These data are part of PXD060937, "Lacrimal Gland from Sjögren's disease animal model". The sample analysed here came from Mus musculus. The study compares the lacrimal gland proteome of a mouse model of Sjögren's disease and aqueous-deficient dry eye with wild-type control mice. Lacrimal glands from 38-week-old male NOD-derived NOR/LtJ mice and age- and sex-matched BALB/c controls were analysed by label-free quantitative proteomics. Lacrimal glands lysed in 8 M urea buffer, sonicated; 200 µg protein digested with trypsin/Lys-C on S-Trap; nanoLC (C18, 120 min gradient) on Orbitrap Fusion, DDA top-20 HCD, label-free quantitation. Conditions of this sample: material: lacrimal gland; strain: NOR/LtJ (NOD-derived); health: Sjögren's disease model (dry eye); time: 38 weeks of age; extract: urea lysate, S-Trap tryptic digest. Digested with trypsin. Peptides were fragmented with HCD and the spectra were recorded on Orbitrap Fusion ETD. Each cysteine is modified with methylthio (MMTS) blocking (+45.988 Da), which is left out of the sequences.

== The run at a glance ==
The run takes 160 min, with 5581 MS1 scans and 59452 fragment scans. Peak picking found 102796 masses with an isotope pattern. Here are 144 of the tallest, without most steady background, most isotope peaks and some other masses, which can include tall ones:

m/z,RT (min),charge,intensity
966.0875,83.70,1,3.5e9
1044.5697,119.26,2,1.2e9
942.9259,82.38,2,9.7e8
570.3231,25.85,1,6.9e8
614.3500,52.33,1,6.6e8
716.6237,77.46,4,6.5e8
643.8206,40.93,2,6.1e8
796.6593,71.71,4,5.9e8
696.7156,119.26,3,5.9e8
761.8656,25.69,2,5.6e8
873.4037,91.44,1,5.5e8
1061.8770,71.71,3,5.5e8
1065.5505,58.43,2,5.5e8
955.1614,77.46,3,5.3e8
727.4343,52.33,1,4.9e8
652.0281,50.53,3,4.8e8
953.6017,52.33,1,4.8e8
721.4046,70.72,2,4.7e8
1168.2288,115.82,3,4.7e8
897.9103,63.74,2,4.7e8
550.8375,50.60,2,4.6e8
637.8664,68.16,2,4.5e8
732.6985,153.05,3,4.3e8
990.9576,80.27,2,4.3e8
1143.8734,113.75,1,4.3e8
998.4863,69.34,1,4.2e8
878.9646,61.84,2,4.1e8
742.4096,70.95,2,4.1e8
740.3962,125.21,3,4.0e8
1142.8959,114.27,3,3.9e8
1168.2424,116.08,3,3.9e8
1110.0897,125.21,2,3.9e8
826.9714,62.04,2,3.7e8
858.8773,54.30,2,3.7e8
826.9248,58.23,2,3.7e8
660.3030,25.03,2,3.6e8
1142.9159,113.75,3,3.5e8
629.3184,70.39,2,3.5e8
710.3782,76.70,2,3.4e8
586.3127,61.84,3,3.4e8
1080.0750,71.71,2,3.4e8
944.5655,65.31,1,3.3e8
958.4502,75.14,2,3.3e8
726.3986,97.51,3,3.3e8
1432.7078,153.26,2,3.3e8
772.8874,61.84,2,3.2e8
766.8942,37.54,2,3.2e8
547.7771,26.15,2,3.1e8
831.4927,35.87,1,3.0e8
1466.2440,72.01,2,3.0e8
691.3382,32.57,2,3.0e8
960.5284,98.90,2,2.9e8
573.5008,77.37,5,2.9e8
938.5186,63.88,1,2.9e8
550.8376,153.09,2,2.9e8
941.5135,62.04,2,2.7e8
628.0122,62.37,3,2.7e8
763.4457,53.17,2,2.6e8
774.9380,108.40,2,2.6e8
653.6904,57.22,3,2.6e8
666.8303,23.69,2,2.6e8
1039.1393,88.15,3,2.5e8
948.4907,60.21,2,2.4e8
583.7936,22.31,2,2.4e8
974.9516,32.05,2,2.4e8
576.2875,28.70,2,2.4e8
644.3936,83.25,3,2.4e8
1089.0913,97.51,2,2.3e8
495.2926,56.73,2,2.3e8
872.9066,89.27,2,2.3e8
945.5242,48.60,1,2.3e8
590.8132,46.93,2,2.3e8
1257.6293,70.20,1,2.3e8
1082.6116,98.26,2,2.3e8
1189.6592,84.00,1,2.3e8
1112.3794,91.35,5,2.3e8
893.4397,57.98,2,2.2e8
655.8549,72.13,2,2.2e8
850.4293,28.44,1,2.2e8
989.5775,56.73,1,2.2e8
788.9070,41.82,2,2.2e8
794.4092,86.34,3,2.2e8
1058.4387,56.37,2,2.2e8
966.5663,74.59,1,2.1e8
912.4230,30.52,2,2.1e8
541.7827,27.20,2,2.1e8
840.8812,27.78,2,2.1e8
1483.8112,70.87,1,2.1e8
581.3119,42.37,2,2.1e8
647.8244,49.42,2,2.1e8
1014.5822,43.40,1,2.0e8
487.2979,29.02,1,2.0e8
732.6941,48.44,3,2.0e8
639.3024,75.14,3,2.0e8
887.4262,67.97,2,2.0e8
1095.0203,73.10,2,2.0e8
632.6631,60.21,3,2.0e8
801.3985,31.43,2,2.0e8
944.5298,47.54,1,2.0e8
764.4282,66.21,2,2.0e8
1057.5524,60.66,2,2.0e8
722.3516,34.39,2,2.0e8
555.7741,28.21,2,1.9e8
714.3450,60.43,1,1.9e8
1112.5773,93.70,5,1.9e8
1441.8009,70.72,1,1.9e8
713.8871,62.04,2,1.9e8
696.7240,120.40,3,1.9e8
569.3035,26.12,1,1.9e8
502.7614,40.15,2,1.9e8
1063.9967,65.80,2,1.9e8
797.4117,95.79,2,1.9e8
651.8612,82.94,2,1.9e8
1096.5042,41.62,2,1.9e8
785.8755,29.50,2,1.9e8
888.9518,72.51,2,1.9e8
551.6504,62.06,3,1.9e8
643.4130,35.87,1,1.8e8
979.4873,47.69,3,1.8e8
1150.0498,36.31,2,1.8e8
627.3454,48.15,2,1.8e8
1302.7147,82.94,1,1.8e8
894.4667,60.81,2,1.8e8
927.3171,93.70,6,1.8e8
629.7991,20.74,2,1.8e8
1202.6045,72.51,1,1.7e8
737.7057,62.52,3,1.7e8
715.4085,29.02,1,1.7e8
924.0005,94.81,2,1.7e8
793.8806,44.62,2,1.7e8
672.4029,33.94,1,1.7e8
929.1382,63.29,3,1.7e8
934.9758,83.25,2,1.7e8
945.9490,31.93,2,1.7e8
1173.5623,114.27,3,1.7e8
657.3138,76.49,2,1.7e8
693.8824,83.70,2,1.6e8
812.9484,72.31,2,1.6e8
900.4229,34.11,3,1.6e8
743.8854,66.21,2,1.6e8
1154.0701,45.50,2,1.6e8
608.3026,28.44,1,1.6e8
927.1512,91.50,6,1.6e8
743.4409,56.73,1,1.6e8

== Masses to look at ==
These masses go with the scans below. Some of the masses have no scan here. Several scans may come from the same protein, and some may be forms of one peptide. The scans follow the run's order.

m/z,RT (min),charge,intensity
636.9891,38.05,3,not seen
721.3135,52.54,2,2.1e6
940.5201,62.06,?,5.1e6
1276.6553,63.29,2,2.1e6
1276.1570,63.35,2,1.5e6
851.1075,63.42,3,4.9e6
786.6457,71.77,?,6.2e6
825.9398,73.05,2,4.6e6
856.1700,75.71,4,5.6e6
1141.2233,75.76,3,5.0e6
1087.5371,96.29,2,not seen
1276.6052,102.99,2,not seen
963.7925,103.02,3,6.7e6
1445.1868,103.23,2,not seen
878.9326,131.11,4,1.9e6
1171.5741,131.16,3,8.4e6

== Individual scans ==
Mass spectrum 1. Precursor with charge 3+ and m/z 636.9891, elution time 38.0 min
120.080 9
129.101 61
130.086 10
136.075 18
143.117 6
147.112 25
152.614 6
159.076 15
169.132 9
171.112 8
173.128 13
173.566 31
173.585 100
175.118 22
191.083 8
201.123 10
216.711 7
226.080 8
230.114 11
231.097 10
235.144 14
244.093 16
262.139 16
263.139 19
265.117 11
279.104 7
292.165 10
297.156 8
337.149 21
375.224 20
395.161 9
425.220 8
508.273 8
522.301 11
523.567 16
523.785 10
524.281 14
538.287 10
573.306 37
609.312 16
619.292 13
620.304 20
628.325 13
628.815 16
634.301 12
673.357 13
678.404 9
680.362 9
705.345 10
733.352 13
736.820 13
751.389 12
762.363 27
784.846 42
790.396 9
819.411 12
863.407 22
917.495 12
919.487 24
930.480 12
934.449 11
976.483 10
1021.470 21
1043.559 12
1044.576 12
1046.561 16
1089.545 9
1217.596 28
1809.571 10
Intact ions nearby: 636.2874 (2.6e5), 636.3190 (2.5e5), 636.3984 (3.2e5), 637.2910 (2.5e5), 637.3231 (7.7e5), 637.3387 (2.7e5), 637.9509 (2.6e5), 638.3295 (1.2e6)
Peak labels: y1 +K (147.112); y2 +D (262.139); y5 +EDK (634.301); y6 +A (705.345); y7 +G (762.363); y8 +T (863.407); y9 +A (934.449); y10 +S (1021.470); y12 +PV (1217.596); y12 2+ (609.312); y13 2+ +K (673.357); y15 2+ +EY (819.411); b2 +TG (159.076); b10 (1046.561); b10 2+ (523.785); y1-H2O (129.101); y1-NH3 (130.086); internal-ATG (230.114); immonium Y (136.075)
Best hit: TGIEYKPVSATGAEDKDK
Chance of being right: 99%
Protein: Bifunctional glutamate/proline--tRNA ligase (Eprs1, Q8CGC7)

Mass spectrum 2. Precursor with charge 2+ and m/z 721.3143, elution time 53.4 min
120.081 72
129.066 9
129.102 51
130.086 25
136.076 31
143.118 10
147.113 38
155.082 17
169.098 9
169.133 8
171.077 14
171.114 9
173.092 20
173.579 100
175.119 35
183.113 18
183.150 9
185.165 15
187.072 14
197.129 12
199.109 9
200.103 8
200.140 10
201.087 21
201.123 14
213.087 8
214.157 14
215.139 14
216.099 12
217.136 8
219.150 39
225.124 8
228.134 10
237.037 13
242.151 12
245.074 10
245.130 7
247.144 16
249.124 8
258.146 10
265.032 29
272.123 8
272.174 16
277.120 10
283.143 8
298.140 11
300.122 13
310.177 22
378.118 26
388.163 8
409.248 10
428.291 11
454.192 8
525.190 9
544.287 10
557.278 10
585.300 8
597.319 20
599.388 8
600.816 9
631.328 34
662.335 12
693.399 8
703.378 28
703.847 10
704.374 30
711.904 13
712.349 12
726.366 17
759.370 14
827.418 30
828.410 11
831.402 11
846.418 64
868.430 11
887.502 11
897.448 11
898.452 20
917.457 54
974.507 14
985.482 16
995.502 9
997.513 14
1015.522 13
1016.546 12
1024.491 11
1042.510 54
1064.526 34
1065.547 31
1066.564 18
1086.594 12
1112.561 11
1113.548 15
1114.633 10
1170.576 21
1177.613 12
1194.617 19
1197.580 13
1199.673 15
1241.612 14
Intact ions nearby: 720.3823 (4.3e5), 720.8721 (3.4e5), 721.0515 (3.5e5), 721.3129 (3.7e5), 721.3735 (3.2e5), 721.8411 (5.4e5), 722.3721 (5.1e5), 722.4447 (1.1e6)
Peak labels: y1 +R (175.119); y2 +P (272.174); y5 +GSQ (544.287); y6 +S (631.328); y7 +Q (759.370); y8 +S (846.418); y9 +A (917.457); y10 +F (1064.526); y11 +L (1177.613); b2 +DC (265.032); b3 +L (378.118); b4 +F (525.190); y8-H2O (828.410); a2 (237.037); immonium F (120.081)
Best hit: DCLFASQSGSQPR
Chance of being right: 99%
Protein: Alpha-mannosidase 2 (Man2a1, P27046)

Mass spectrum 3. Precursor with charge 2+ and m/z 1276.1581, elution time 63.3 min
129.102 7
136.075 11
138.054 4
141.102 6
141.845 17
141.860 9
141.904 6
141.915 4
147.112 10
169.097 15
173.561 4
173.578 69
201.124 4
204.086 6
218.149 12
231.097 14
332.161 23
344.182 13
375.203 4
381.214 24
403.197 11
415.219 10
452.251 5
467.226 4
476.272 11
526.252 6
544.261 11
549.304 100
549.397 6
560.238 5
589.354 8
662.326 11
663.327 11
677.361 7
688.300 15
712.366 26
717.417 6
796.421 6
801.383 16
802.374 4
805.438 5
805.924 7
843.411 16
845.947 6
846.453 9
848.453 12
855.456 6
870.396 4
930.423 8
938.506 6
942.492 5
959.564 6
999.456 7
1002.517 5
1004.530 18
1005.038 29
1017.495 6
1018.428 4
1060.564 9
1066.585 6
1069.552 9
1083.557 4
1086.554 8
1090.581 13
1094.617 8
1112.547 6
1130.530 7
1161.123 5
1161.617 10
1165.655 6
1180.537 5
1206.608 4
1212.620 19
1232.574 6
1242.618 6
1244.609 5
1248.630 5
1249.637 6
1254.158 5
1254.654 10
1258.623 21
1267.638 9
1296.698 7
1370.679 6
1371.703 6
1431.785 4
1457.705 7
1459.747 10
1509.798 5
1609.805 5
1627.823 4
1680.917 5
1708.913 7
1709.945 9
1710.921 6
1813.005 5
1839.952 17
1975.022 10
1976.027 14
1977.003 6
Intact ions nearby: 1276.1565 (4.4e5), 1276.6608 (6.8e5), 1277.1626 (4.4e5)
Peak labels: y1 +K (147.112); y2 +A (218.149); y3 +Y (381.214); y4 +A (452.251); y5 +P (549.304); y6 +Y (712.366); y7 +M (843.411); y13 (1457.705); y18 2+ (1004.530); y21 2+ +LAE (1161.123); b2 +TE (231.097); b3 +L (344.182); b4 +A (415.219); b5 +E (544.261); b9 (938.506); b10 +R (1094.617); b15 2+ (805.438); b16 +V (1708.913); b17 +M (1839.952); y1-H2O (129.102); y2-NH3 (201.124); b5-H2O (526.252); b15-H2O 2+ (796.421); b16-H2O 2+ (845.947); b16-NH3 2+ (846.453); a16 (1680.917); precursor-NH3 2+ (1267.638); internal-YPA (332.161); internal-PAYA (403.197); immonium Y (136.075); y18 2+ isotope (1005.038); y21 2+ isotope (1161.617)
Best hit: TELAEPIAIRPTSETVMYPAYAK
Chance of being right: 99%
Protein: Bifunctional glutamate/proline--tRNA ligase (Eprs1, Q8CGC7)

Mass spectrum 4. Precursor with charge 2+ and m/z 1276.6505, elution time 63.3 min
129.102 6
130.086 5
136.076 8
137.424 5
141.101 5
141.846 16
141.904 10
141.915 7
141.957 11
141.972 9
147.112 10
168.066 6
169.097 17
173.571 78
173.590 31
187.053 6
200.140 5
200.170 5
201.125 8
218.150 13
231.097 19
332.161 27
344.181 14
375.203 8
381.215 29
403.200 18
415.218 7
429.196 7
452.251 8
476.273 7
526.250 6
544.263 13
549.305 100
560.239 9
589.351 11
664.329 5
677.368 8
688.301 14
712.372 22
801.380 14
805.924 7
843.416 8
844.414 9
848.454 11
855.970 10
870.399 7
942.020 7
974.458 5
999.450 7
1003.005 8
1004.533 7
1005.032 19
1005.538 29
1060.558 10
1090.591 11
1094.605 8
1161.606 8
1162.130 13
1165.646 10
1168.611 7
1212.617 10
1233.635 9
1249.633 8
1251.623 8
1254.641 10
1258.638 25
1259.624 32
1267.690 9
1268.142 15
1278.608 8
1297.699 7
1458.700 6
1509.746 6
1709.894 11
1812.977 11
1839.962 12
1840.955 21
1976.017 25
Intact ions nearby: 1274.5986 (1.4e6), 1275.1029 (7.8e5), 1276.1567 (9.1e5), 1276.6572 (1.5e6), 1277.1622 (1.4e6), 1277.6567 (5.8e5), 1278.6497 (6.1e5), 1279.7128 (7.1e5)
Peak labels: no ion series assigned
Best hit: unknown

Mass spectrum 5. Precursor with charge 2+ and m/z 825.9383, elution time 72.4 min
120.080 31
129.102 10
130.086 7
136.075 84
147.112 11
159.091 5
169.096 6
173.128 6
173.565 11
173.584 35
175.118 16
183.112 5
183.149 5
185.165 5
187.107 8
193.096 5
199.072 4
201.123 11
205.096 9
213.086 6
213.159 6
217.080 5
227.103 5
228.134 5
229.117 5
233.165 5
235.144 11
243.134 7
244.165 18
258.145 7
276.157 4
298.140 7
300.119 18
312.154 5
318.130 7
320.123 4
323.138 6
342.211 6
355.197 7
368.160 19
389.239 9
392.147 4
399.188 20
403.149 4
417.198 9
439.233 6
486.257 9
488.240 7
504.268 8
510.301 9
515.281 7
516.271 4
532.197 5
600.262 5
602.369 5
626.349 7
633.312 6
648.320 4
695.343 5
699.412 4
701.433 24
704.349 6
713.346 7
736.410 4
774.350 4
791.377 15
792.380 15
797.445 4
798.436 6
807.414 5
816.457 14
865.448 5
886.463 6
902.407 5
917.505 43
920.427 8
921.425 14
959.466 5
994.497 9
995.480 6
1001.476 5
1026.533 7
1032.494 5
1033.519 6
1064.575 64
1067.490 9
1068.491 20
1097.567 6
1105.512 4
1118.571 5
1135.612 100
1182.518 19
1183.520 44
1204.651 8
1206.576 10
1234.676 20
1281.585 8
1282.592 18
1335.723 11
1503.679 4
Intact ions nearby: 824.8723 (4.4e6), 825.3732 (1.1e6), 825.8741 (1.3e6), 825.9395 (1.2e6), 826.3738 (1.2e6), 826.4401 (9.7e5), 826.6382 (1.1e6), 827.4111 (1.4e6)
Peak labels: y1 +R (175.118); y5 (602.369); y6 +V (701.433); y7 +D (816.457); y8 +T (917.505); y9 +F (1064.575); y10 +A (1135.612); y11 +V (1234.676); y12 +T (1335.723); b2 +VS (187.107); b4 +ET (417.198); b5 +V (516.271); y7-H2O (798.436); y10-NH3 (1118.571); b2-H2O (169.096); b3-H2O (298.140); b4-H2O (399.188); internal-SET-H2O (300.119); internal-SET (318.130); immonium F (120.080)
Best hit: VSETVAFTDVNSILR
Chance of being right: 99%
Protein: Bifunctional glutamate/proline--tRNA ligase (Eprs1, Q8CGC7)
Probably co-isolated: FGYVDFESAEDLEK/2 at m/z 824.87, with y1 (147.112); b2 (205.096); y2 (276.157); b3 (368.160); y3 (389.239); y4 (504.268); y5 (633.312); y6 (704.349); y7 (791.377); y8 (920.427); y9 (1067.490); y10 (1182.518); y11 (1281.585)

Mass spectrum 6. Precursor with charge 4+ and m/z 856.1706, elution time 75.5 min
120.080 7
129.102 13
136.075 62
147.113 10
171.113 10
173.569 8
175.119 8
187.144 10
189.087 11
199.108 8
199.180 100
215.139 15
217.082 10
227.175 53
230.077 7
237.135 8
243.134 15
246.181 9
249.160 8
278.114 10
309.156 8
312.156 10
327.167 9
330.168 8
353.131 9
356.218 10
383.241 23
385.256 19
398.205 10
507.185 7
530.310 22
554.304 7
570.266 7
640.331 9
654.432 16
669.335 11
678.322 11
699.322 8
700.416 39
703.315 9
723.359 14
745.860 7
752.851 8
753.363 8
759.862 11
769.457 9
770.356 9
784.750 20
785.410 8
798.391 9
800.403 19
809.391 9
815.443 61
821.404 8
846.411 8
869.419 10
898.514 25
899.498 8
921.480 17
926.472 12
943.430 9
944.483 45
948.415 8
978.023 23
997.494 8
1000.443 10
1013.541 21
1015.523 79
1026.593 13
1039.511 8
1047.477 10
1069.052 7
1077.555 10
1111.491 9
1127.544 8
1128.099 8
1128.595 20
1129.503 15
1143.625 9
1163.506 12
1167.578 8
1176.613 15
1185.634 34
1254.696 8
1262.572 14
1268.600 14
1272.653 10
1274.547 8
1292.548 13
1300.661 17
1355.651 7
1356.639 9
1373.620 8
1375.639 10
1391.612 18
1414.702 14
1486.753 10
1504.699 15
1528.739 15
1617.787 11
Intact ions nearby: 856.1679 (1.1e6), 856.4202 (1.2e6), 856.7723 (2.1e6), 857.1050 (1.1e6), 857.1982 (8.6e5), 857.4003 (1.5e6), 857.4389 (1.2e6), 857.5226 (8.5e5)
Peak labels: y1 +K (147.113); y2 +V (246.181); y3 +H (383.241); y4 +F (530.310); y5 3+ +I (215.139); y6 +G (700.416); y7 +N(deam) (815.443); y8 +E (944.483); y9 +A (1015.523); y10 +L (1128.595); y11 +G (1185.634); y12 +D (1300.661); y13 +N (1414.702); y14 +N (1528.739); y15 2+ +Y (846.411); b2 +IL (227.175); b3 +E (356.218); b13 (1355.651); b13 2+ (678.322); b14 2+ +Y (759.862); b15 +V (1617.787); b15 2+ (809.391); y1-H2O (129.102); y8-H2O (926.472); b6-H2O (640.331); a2 (199.180); internal-GL (171.113); internal-ES-CO (189.087); internal-ES (217.082); internal-ND (230.077); internal-HV (237.135); internal-LE (243.134); internal-YN (278.114); internal-LES-H2O (312.156); internal-LES (330.168); internal-YNND (507.185); immonium F (120.080); immonium Y (136.075)
Best hit: ILESQSSSSHLADYVLYNNDGLAEN(deam)GIFHVK
Chance of being right: 99%
Protein: Alpha-mannosidase 2 (Man2a1, P27046)

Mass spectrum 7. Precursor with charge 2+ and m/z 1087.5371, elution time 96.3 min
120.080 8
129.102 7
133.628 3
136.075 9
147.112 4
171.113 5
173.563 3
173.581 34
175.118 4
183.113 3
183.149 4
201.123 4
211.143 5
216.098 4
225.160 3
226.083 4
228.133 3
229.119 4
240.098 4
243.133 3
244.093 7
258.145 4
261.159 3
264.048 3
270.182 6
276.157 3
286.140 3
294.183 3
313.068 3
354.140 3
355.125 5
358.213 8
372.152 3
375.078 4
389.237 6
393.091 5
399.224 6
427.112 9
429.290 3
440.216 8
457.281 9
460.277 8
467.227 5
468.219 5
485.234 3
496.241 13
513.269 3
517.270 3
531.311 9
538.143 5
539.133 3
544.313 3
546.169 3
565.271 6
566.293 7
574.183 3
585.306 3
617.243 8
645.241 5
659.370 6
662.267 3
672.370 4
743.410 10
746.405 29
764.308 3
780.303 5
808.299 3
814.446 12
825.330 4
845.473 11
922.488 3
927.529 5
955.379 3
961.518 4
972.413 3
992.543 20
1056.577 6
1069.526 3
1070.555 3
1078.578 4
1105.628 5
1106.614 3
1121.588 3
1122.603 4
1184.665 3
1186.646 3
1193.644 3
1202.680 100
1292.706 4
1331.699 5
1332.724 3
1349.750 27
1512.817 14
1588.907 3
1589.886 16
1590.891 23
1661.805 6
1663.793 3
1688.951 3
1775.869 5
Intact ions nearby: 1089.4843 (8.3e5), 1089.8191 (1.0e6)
Peak labels: y1 +K (147.112); y2 +E (276.157); y3 +L (389.237); y4 +A (460.277); y5 +A (531.311); y6 +Q (659.370); y7 +S (746.405); y8 +V (845.473); y9 +F (992.543); y10 +I (1105.628); y11 +P (1202.680); y12 +F (1349.750); y13 +Y (1512.817); y14 +C (1661.805); y15 +N (1775.869); b2 +LG (171.113); b3 +V (270.182); b4 +E (399.224); b5 +N (513.269); b6 +C (662.267); b7 +Y (825.330); y1-H2O (129.102); y2-H2O (258.145); y10-H2O 2+ (544.313); y11-H2O (1184.665); y12-NH3 (1332.724); b5-NH3 (496.241); b6-NH3 (645.241); b7-NH3 (808.299); b8-NH3 (955.379); internal-PI-CO (183.149); internal-VE-CO (201.123); internal-PI (211.143); internal-SQ (216.098); internal-EN-H2O (226.083); internal-VE (229.119); internal-LE (243.133); internal-EN (244.093); internal-IF (261.159); internal-NC (264.048); internal-GVE (286.140); internal-CY (313.068); internal-FPI (358.213); internal-ENC-H2O (375.078); internal-ENC (393.091); internal-NCY (427.112); internal-PIFV (457.281); internal-NCYF (574.183); internal-PIFVSQ (672.370); immonium F (120.080); immonium Y (136.075)
Best hit: LGVENCYFPIFVSQAALEK
Chance of being right: 99%
Protein: Bifunctional glutamate/proline--tRNA ligase (Eprs1, Q8CGC7)

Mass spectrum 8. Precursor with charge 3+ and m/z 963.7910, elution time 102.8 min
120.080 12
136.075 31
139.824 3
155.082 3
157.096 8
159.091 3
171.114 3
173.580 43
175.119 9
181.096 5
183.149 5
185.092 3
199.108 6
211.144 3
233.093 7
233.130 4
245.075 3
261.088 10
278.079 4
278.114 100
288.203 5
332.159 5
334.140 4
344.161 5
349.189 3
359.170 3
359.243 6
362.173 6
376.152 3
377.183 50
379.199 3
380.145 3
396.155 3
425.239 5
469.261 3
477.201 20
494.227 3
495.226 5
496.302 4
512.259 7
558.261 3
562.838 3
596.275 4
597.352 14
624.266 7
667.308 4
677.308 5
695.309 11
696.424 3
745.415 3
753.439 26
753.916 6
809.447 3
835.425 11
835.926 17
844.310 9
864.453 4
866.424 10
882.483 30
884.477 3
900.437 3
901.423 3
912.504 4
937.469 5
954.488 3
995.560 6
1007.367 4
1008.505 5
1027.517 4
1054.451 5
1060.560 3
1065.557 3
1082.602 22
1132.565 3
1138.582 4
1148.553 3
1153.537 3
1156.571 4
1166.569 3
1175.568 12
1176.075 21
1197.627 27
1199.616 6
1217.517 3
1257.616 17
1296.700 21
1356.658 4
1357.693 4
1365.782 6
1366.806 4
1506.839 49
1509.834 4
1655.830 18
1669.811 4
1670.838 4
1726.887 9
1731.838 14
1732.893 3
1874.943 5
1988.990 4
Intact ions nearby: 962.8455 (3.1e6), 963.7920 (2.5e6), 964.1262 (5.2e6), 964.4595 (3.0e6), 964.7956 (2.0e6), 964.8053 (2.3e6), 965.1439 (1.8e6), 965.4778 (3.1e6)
Peak labels: y1 +R (175.119); y2 +L (288.203); y3 +A (359.243); y4 +H (496.302); y5 +T (597.352); y6 +V (696.424); y7 +G (753.439); y8 +E (882.483); y9 +I (995.560); y10 +S (1082.602); y11 +D (1197.627); y12 +V (1296.700); y14 +PI (1506.839); y14 2+ (753.916); y15 +C (1655.830); y16 +A (1726.887); y17 2+ +F (937.469); y18 +D (1988.990); y21 2+ +PTY (1175.568); b2 +YN (278.114); b3 +V (377.183); b7 (901.423); y10-NH3 (1065.557); y14-NH3 2+ (745.415); y21-H2O 2+ (1166.569); b2-NH3 (261.088); b3-H2O (359.170); b10-NH3 (1217.517); a3 (349.189); internal-GV (157.096); internal-PT-CO (171.114); internal-PT-H2O (181.096); internal-PI-CO (183.149); internal-PT (199.108); internal-PI (211.144); internal-DFA (334.140); internal-YPT-H2O (344.161); internal-YPT (362.173); internal-TYD (380.145); internal-PIVD (425.239); internal-PTYD (477.201); internal-PTYDF (624.266); internal-PTYDFA (695.309); immonium F (120.080); immonium Y (136.075); y21 2+ isotope (1176.075)
Best hit: YNVYPTYDFACPIVDSIEGVTHALR
Chance of being right: 99%
Protein: Bifunctional glutamate/proline--tRNA ligase (Eprs1, Q8CGC7)

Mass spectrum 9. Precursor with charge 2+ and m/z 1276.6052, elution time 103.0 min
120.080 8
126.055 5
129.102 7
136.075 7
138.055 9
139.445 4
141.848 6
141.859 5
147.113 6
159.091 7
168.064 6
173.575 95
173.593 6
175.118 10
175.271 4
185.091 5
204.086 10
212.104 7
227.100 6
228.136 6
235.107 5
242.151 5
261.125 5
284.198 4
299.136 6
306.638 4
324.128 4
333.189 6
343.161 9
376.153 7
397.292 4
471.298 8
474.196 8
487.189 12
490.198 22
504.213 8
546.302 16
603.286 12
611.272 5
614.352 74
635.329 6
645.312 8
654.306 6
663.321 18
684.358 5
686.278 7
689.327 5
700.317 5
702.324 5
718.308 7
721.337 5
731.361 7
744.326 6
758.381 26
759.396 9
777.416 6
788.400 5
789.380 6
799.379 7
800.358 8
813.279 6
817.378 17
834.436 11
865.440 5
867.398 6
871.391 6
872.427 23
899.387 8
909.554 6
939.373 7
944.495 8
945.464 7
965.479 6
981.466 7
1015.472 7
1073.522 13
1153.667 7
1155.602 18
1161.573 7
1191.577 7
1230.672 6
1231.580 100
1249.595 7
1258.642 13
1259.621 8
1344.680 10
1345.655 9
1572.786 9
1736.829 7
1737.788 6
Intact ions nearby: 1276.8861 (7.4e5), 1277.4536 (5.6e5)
Peak labels: y1 +K (147.113); y2 +W (333.189); y5 +GGV (546.302); y7 +PD (758.381); y8 +N (872.427); y11 +PFD (1231.580); y12 +I (1344.680); y14 +DL (1572.786); b3 +DVQ (343.161); b4 +M(ox) (490.198); b5 +L (603.286); b6 +D (718.308); b7 +V (817.378); y1-H2O (129.102); b6-CH4SO (654.306); b7-H2O (799.379); b7-NH3 (800.358); a7 (789.380); internal-M(ox)LD (376.153); internal-LIPF (471.298); internal-PFDN (474.196); internal-QM(ox)LD (504.213); internal-PFDNPD (686.278); immonium F (120.080); immonium Y (136.075); immonium W (159.091)
Best hit: DVQM(ox)LDVYDLIPFDNPDGGVWK
Chance of being right: 99%
Protein: Alpha-mannosidase 2 (Man2a1, P27046)

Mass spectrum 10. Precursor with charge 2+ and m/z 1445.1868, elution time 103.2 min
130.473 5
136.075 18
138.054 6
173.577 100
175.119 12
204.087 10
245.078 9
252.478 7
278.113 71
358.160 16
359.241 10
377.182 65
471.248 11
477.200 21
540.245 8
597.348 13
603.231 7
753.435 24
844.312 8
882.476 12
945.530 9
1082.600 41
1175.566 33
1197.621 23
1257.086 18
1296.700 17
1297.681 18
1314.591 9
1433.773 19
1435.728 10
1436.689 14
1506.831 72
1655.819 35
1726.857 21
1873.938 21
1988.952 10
Same neutral mass as scan 8, at another charge and at about the same time. Shared peaks include scan 8's y10, y11, y12, y14, y15, y16, y18 and y21 2+.
Peak labels: y1 +R (175.119); y3 +AL (359.241); y5 +TH (597.348); y7 +GV (753.435); y8 +E (882.476); y10 +SI (1082.600); y11 +D (1197.621); y12 +V (1296.700); y14 +PI (1506.831); y15 +C (1655.819); y16 +A (1726.857); y17 +F (1873.938); y18 +D (1988.952); y21 2+ +PTY (1175.566); y22 2+ +Y (1257.086); b2 +YN (278.113); b3 +V (377.182); b4 +Y (540.245); precursor-NH3 2+ (1436.689); internal-PTYD (477.200); immonium Y (136.075)
Best hit: YNVYPTYDFACPIVDSIEGVTHALR
Chance of being right: 99%
Protein: Bifunctional glutamate/proline--tRNA ligase (Eprs1, Q8CGC7)

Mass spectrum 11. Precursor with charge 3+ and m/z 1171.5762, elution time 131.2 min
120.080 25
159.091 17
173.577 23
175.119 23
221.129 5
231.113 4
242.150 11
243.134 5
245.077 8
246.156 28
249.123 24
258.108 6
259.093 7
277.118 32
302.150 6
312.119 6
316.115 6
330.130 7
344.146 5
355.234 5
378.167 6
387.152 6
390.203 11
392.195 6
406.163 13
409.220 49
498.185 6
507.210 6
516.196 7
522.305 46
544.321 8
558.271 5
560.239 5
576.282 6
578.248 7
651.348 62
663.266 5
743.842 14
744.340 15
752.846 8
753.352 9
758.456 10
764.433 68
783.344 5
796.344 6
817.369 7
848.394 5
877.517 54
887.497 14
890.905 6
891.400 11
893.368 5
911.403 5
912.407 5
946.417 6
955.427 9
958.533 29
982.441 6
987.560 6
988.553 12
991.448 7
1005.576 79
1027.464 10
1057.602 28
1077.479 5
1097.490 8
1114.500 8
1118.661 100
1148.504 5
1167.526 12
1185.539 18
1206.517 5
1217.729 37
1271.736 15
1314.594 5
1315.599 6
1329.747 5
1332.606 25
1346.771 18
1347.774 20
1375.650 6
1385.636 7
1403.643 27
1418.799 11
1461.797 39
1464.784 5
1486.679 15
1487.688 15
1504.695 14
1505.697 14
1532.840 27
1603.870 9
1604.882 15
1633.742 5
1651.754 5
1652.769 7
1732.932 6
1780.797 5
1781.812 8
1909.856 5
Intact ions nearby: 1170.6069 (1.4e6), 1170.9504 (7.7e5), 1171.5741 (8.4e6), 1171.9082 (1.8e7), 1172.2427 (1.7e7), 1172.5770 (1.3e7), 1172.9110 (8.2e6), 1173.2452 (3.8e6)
Peak labels: y1 +R (175.119); y2 +A (246.156); y3 +Y (409.220); y4 +L (522.305); y5 +E (651.348); y6 +L (764.433); y7 +I (877.517); y8 +Q (1005.576); y9 +L (1118.661); y10 +V (1217.729); y11 +E (1346.771); y12 +D (1461.797); y13 +A (1532.840); y14 +A (1603.870); y15 +E (1732.932); b2 +EF (277.118); b3 +L (390.203); b4 +W (576.282); b8 (1027.464); b9 +S (1114.500); b10 +A (1185.539); b11 +F (1332.606); b12 +A (1403.643); b13 +T (1504.695); b13 2+ (752.846); b14 +F (1651.754); b15 +E (1780.797); b15 2+ (890.905); b16 +E (1909.856); b16 2+ (955.427); b20 2+ (1148.504); y3-NH3 (392.195); y8-H2O (987.560); y8-NH3 (988.553); y11-NH3 (1329.747); b4-H2O (558.271); b10-H2O (1167.526); b11-H2O (1314.594); b12-H2O (1385.636); b13-H2O (1486.679); b13-H2O 2+ (743.842); b13-NH3 2+ (744.340); b14-H2O (1633.742); b14-H2O 2+ (817.369); b16-H2O 2+ (946.417); b17-NH3 2+ (982.441); a2 (249.123); a12 (1375.650); internal-LQ (242.150); internal-LE (243.134); internal-DE (245.077); internal-QE (258.108); internal-EE (259.093); internal-EEA-H2O (312.119); internal-ADE (316.115); internal-EEA (330.130); internal-DEV (344.146); internal-LQI (355.234); internal-TFE (378.167); internal-EAAD (387.152); internal-FEE (406.163); internal-TFEE (507.210); immonium F (120.080); immonium W (159.091); b13 2+ isotope (753.352); b15 2+ isotope (891.400); b11-H2O isotope (1315.599); y11 isotope (1347.774); b13-H2O isotope (1487.688); b13 isotope (1505.697); y14 isotope (1604.882); b14 isotope (1652.769); b15 isotope (1781.812)
Best hit: EFLWQEGHSAFATFEEAADEVLQILELYAR
Chance of being right: 99%
Protein: Bifunctional glutamate/proline--tRNA ligase (Eprs1, Q8CGC7)

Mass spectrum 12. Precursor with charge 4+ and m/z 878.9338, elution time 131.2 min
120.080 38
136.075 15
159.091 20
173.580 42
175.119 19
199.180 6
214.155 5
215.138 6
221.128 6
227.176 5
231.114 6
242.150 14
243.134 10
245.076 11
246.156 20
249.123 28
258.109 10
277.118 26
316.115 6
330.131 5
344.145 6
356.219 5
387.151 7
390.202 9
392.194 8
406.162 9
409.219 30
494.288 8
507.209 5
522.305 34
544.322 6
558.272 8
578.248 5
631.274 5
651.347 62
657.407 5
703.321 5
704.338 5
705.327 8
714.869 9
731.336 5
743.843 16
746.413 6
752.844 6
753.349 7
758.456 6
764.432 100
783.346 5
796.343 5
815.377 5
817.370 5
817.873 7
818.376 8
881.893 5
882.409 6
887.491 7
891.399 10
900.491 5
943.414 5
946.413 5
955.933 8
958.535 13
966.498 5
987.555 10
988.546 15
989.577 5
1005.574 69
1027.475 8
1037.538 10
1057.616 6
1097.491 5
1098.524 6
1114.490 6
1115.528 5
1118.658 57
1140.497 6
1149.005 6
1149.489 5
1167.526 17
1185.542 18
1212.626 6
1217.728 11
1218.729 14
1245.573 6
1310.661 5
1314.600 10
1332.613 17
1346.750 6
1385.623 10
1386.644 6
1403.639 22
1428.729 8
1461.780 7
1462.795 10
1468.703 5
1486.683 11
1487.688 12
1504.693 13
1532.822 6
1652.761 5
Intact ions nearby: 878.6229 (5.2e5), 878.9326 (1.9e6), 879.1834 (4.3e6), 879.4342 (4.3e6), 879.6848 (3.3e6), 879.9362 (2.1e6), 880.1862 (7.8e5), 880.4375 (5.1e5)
Same neutral mass as scan 11, in a different charge state and at about the same time. The peaks in common include that scan's y5, y6, y8, y9, y10, y11, y12 and y13.
Peak labels: y1 +R (175.119); y2 +A (246.156); y3 +Y (409.219); y4 +L (522.305); y5 +E (651.347); y6 +L (764.432); y8 +QI (1005.574); y9 +L (1118.658); y10 +V (1217.728); y11 +E (1346.750); y12 +D (1461.780); y13 +A (1532.822); b2 +EF (277.118); b3 +L (390.202); b5 +WQ (704.338); b8 +EGH (1027.475); b9 +S (1114.490); b10 +A (1185.542); b11 +F (1332.613); b12 +A (1403.639); b13 +T (1504.693); b13 2+ (752.844); y3-NH3 (392.194); y6-H2O (746.413); y8-H2O (987.555); y8-NH3 (988.546); y8-H2O 2+ (494.288); b4-H2O (558.272); b6-H2O (815.377); b10-H2O (1167.526); b11-H2O (1314.600); b12-H2O (1385.623); b13-H2O (1486.683); b13-H2O 2+ (743.843); b14-H2O 2+ (817.370); b14-NH3 2+ (817.873); b15-H2O 2+ (881.893); b16-H2O 2+ (946.413); b22-H2O 2+ (1245.573); a2 (249.123); internal-IL-CO (199.180); internal-LQ-CO (214.155); internal-LE-CO (215.138); internal-IL (227.176); internal-LQ (242.150); internal-LE (243.134); internal-DE (245.076); internal-QE (258.109); internal-ADE (316.115); internal-EEA (330.131); internal-DEV (344.145); internal-ILE (356.219); internal-EAAD (387.151); internal-FEE (406.162); internal-TFEE (507.209); immonium F (120.080); immonium Y (136.075); immonium W (159.091); b13 2+ isotope (753.349); b14-NH3 2+ isotope (818.376); y10 isotope (1218.729); y12 isotope (1462.795); b13-H2O isotope (1487.688)
Best hit: EFLWQEGHSAFATFEEAADEVLQILELYAR
Chance of being right: 99%
Protein: Bifunctional glutamate/proline--tRNA ligase (Eprs1, Q8CGC7)

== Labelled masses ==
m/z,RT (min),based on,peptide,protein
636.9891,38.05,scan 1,TGIEYKPVSATGAEDKDK,Eprs1
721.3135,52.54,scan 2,DCLFASQSGSQPR,Man2a1
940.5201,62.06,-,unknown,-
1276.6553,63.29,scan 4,unknown,-
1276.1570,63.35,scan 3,TELAEPIAIRPTSETVMYPAYAK,Eprs1
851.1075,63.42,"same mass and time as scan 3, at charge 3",TELAEPIAIRPTSETVMYPAYAK,Eprs1
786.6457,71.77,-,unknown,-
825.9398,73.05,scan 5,VSETVAFTDVNSILR,Eprs1
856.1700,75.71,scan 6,ILESQSSSSHLADYVLYNNDGLAEN(deam)GIFHVK,Man2a1
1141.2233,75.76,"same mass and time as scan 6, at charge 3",ILESQSSSSHLADYVLYNNDGLAEN(deam)GIFHVK,Man2a1
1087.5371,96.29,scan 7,LGVENCYFPIFVSQAALEK,Eprs1
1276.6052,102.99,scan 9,DVQM(ox)LDVYDLIPFDNPDGGVWK,Man2a1
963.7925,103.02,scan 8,YNVYPTYDFACPIVDSIEGVTHALR,Eprs1
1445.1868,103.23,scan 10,YNVYPTYDFACPIVDSIEGVTHALR,Eprs1
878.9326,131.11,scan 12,EFLWQEGHSAFATFEEAADEVLQILELYAR,Eprs1
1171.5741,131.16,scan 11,EFLWQEGHSAFATFEEAADEVLQILELYAR,Eprs1

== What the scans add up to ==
- Scans 1, 3, 5, 7, 8, 10, 11 and 12: 6 peptides of Bifunctional glutamate/proline--tRNA ligase (Eprs1, Q8CGC7). These scans cover residues 42-56, 371-395, 946-963, 1071-1089, 1110-1132 and 1166-1195 of its 1512 residues.
- Scans 2, 6 and 9: 3 peptides of Alpha-mannosidase 2 (Man2a1, P27046). These scans cover residues 114-148 and 720-750 of its 1150 residues.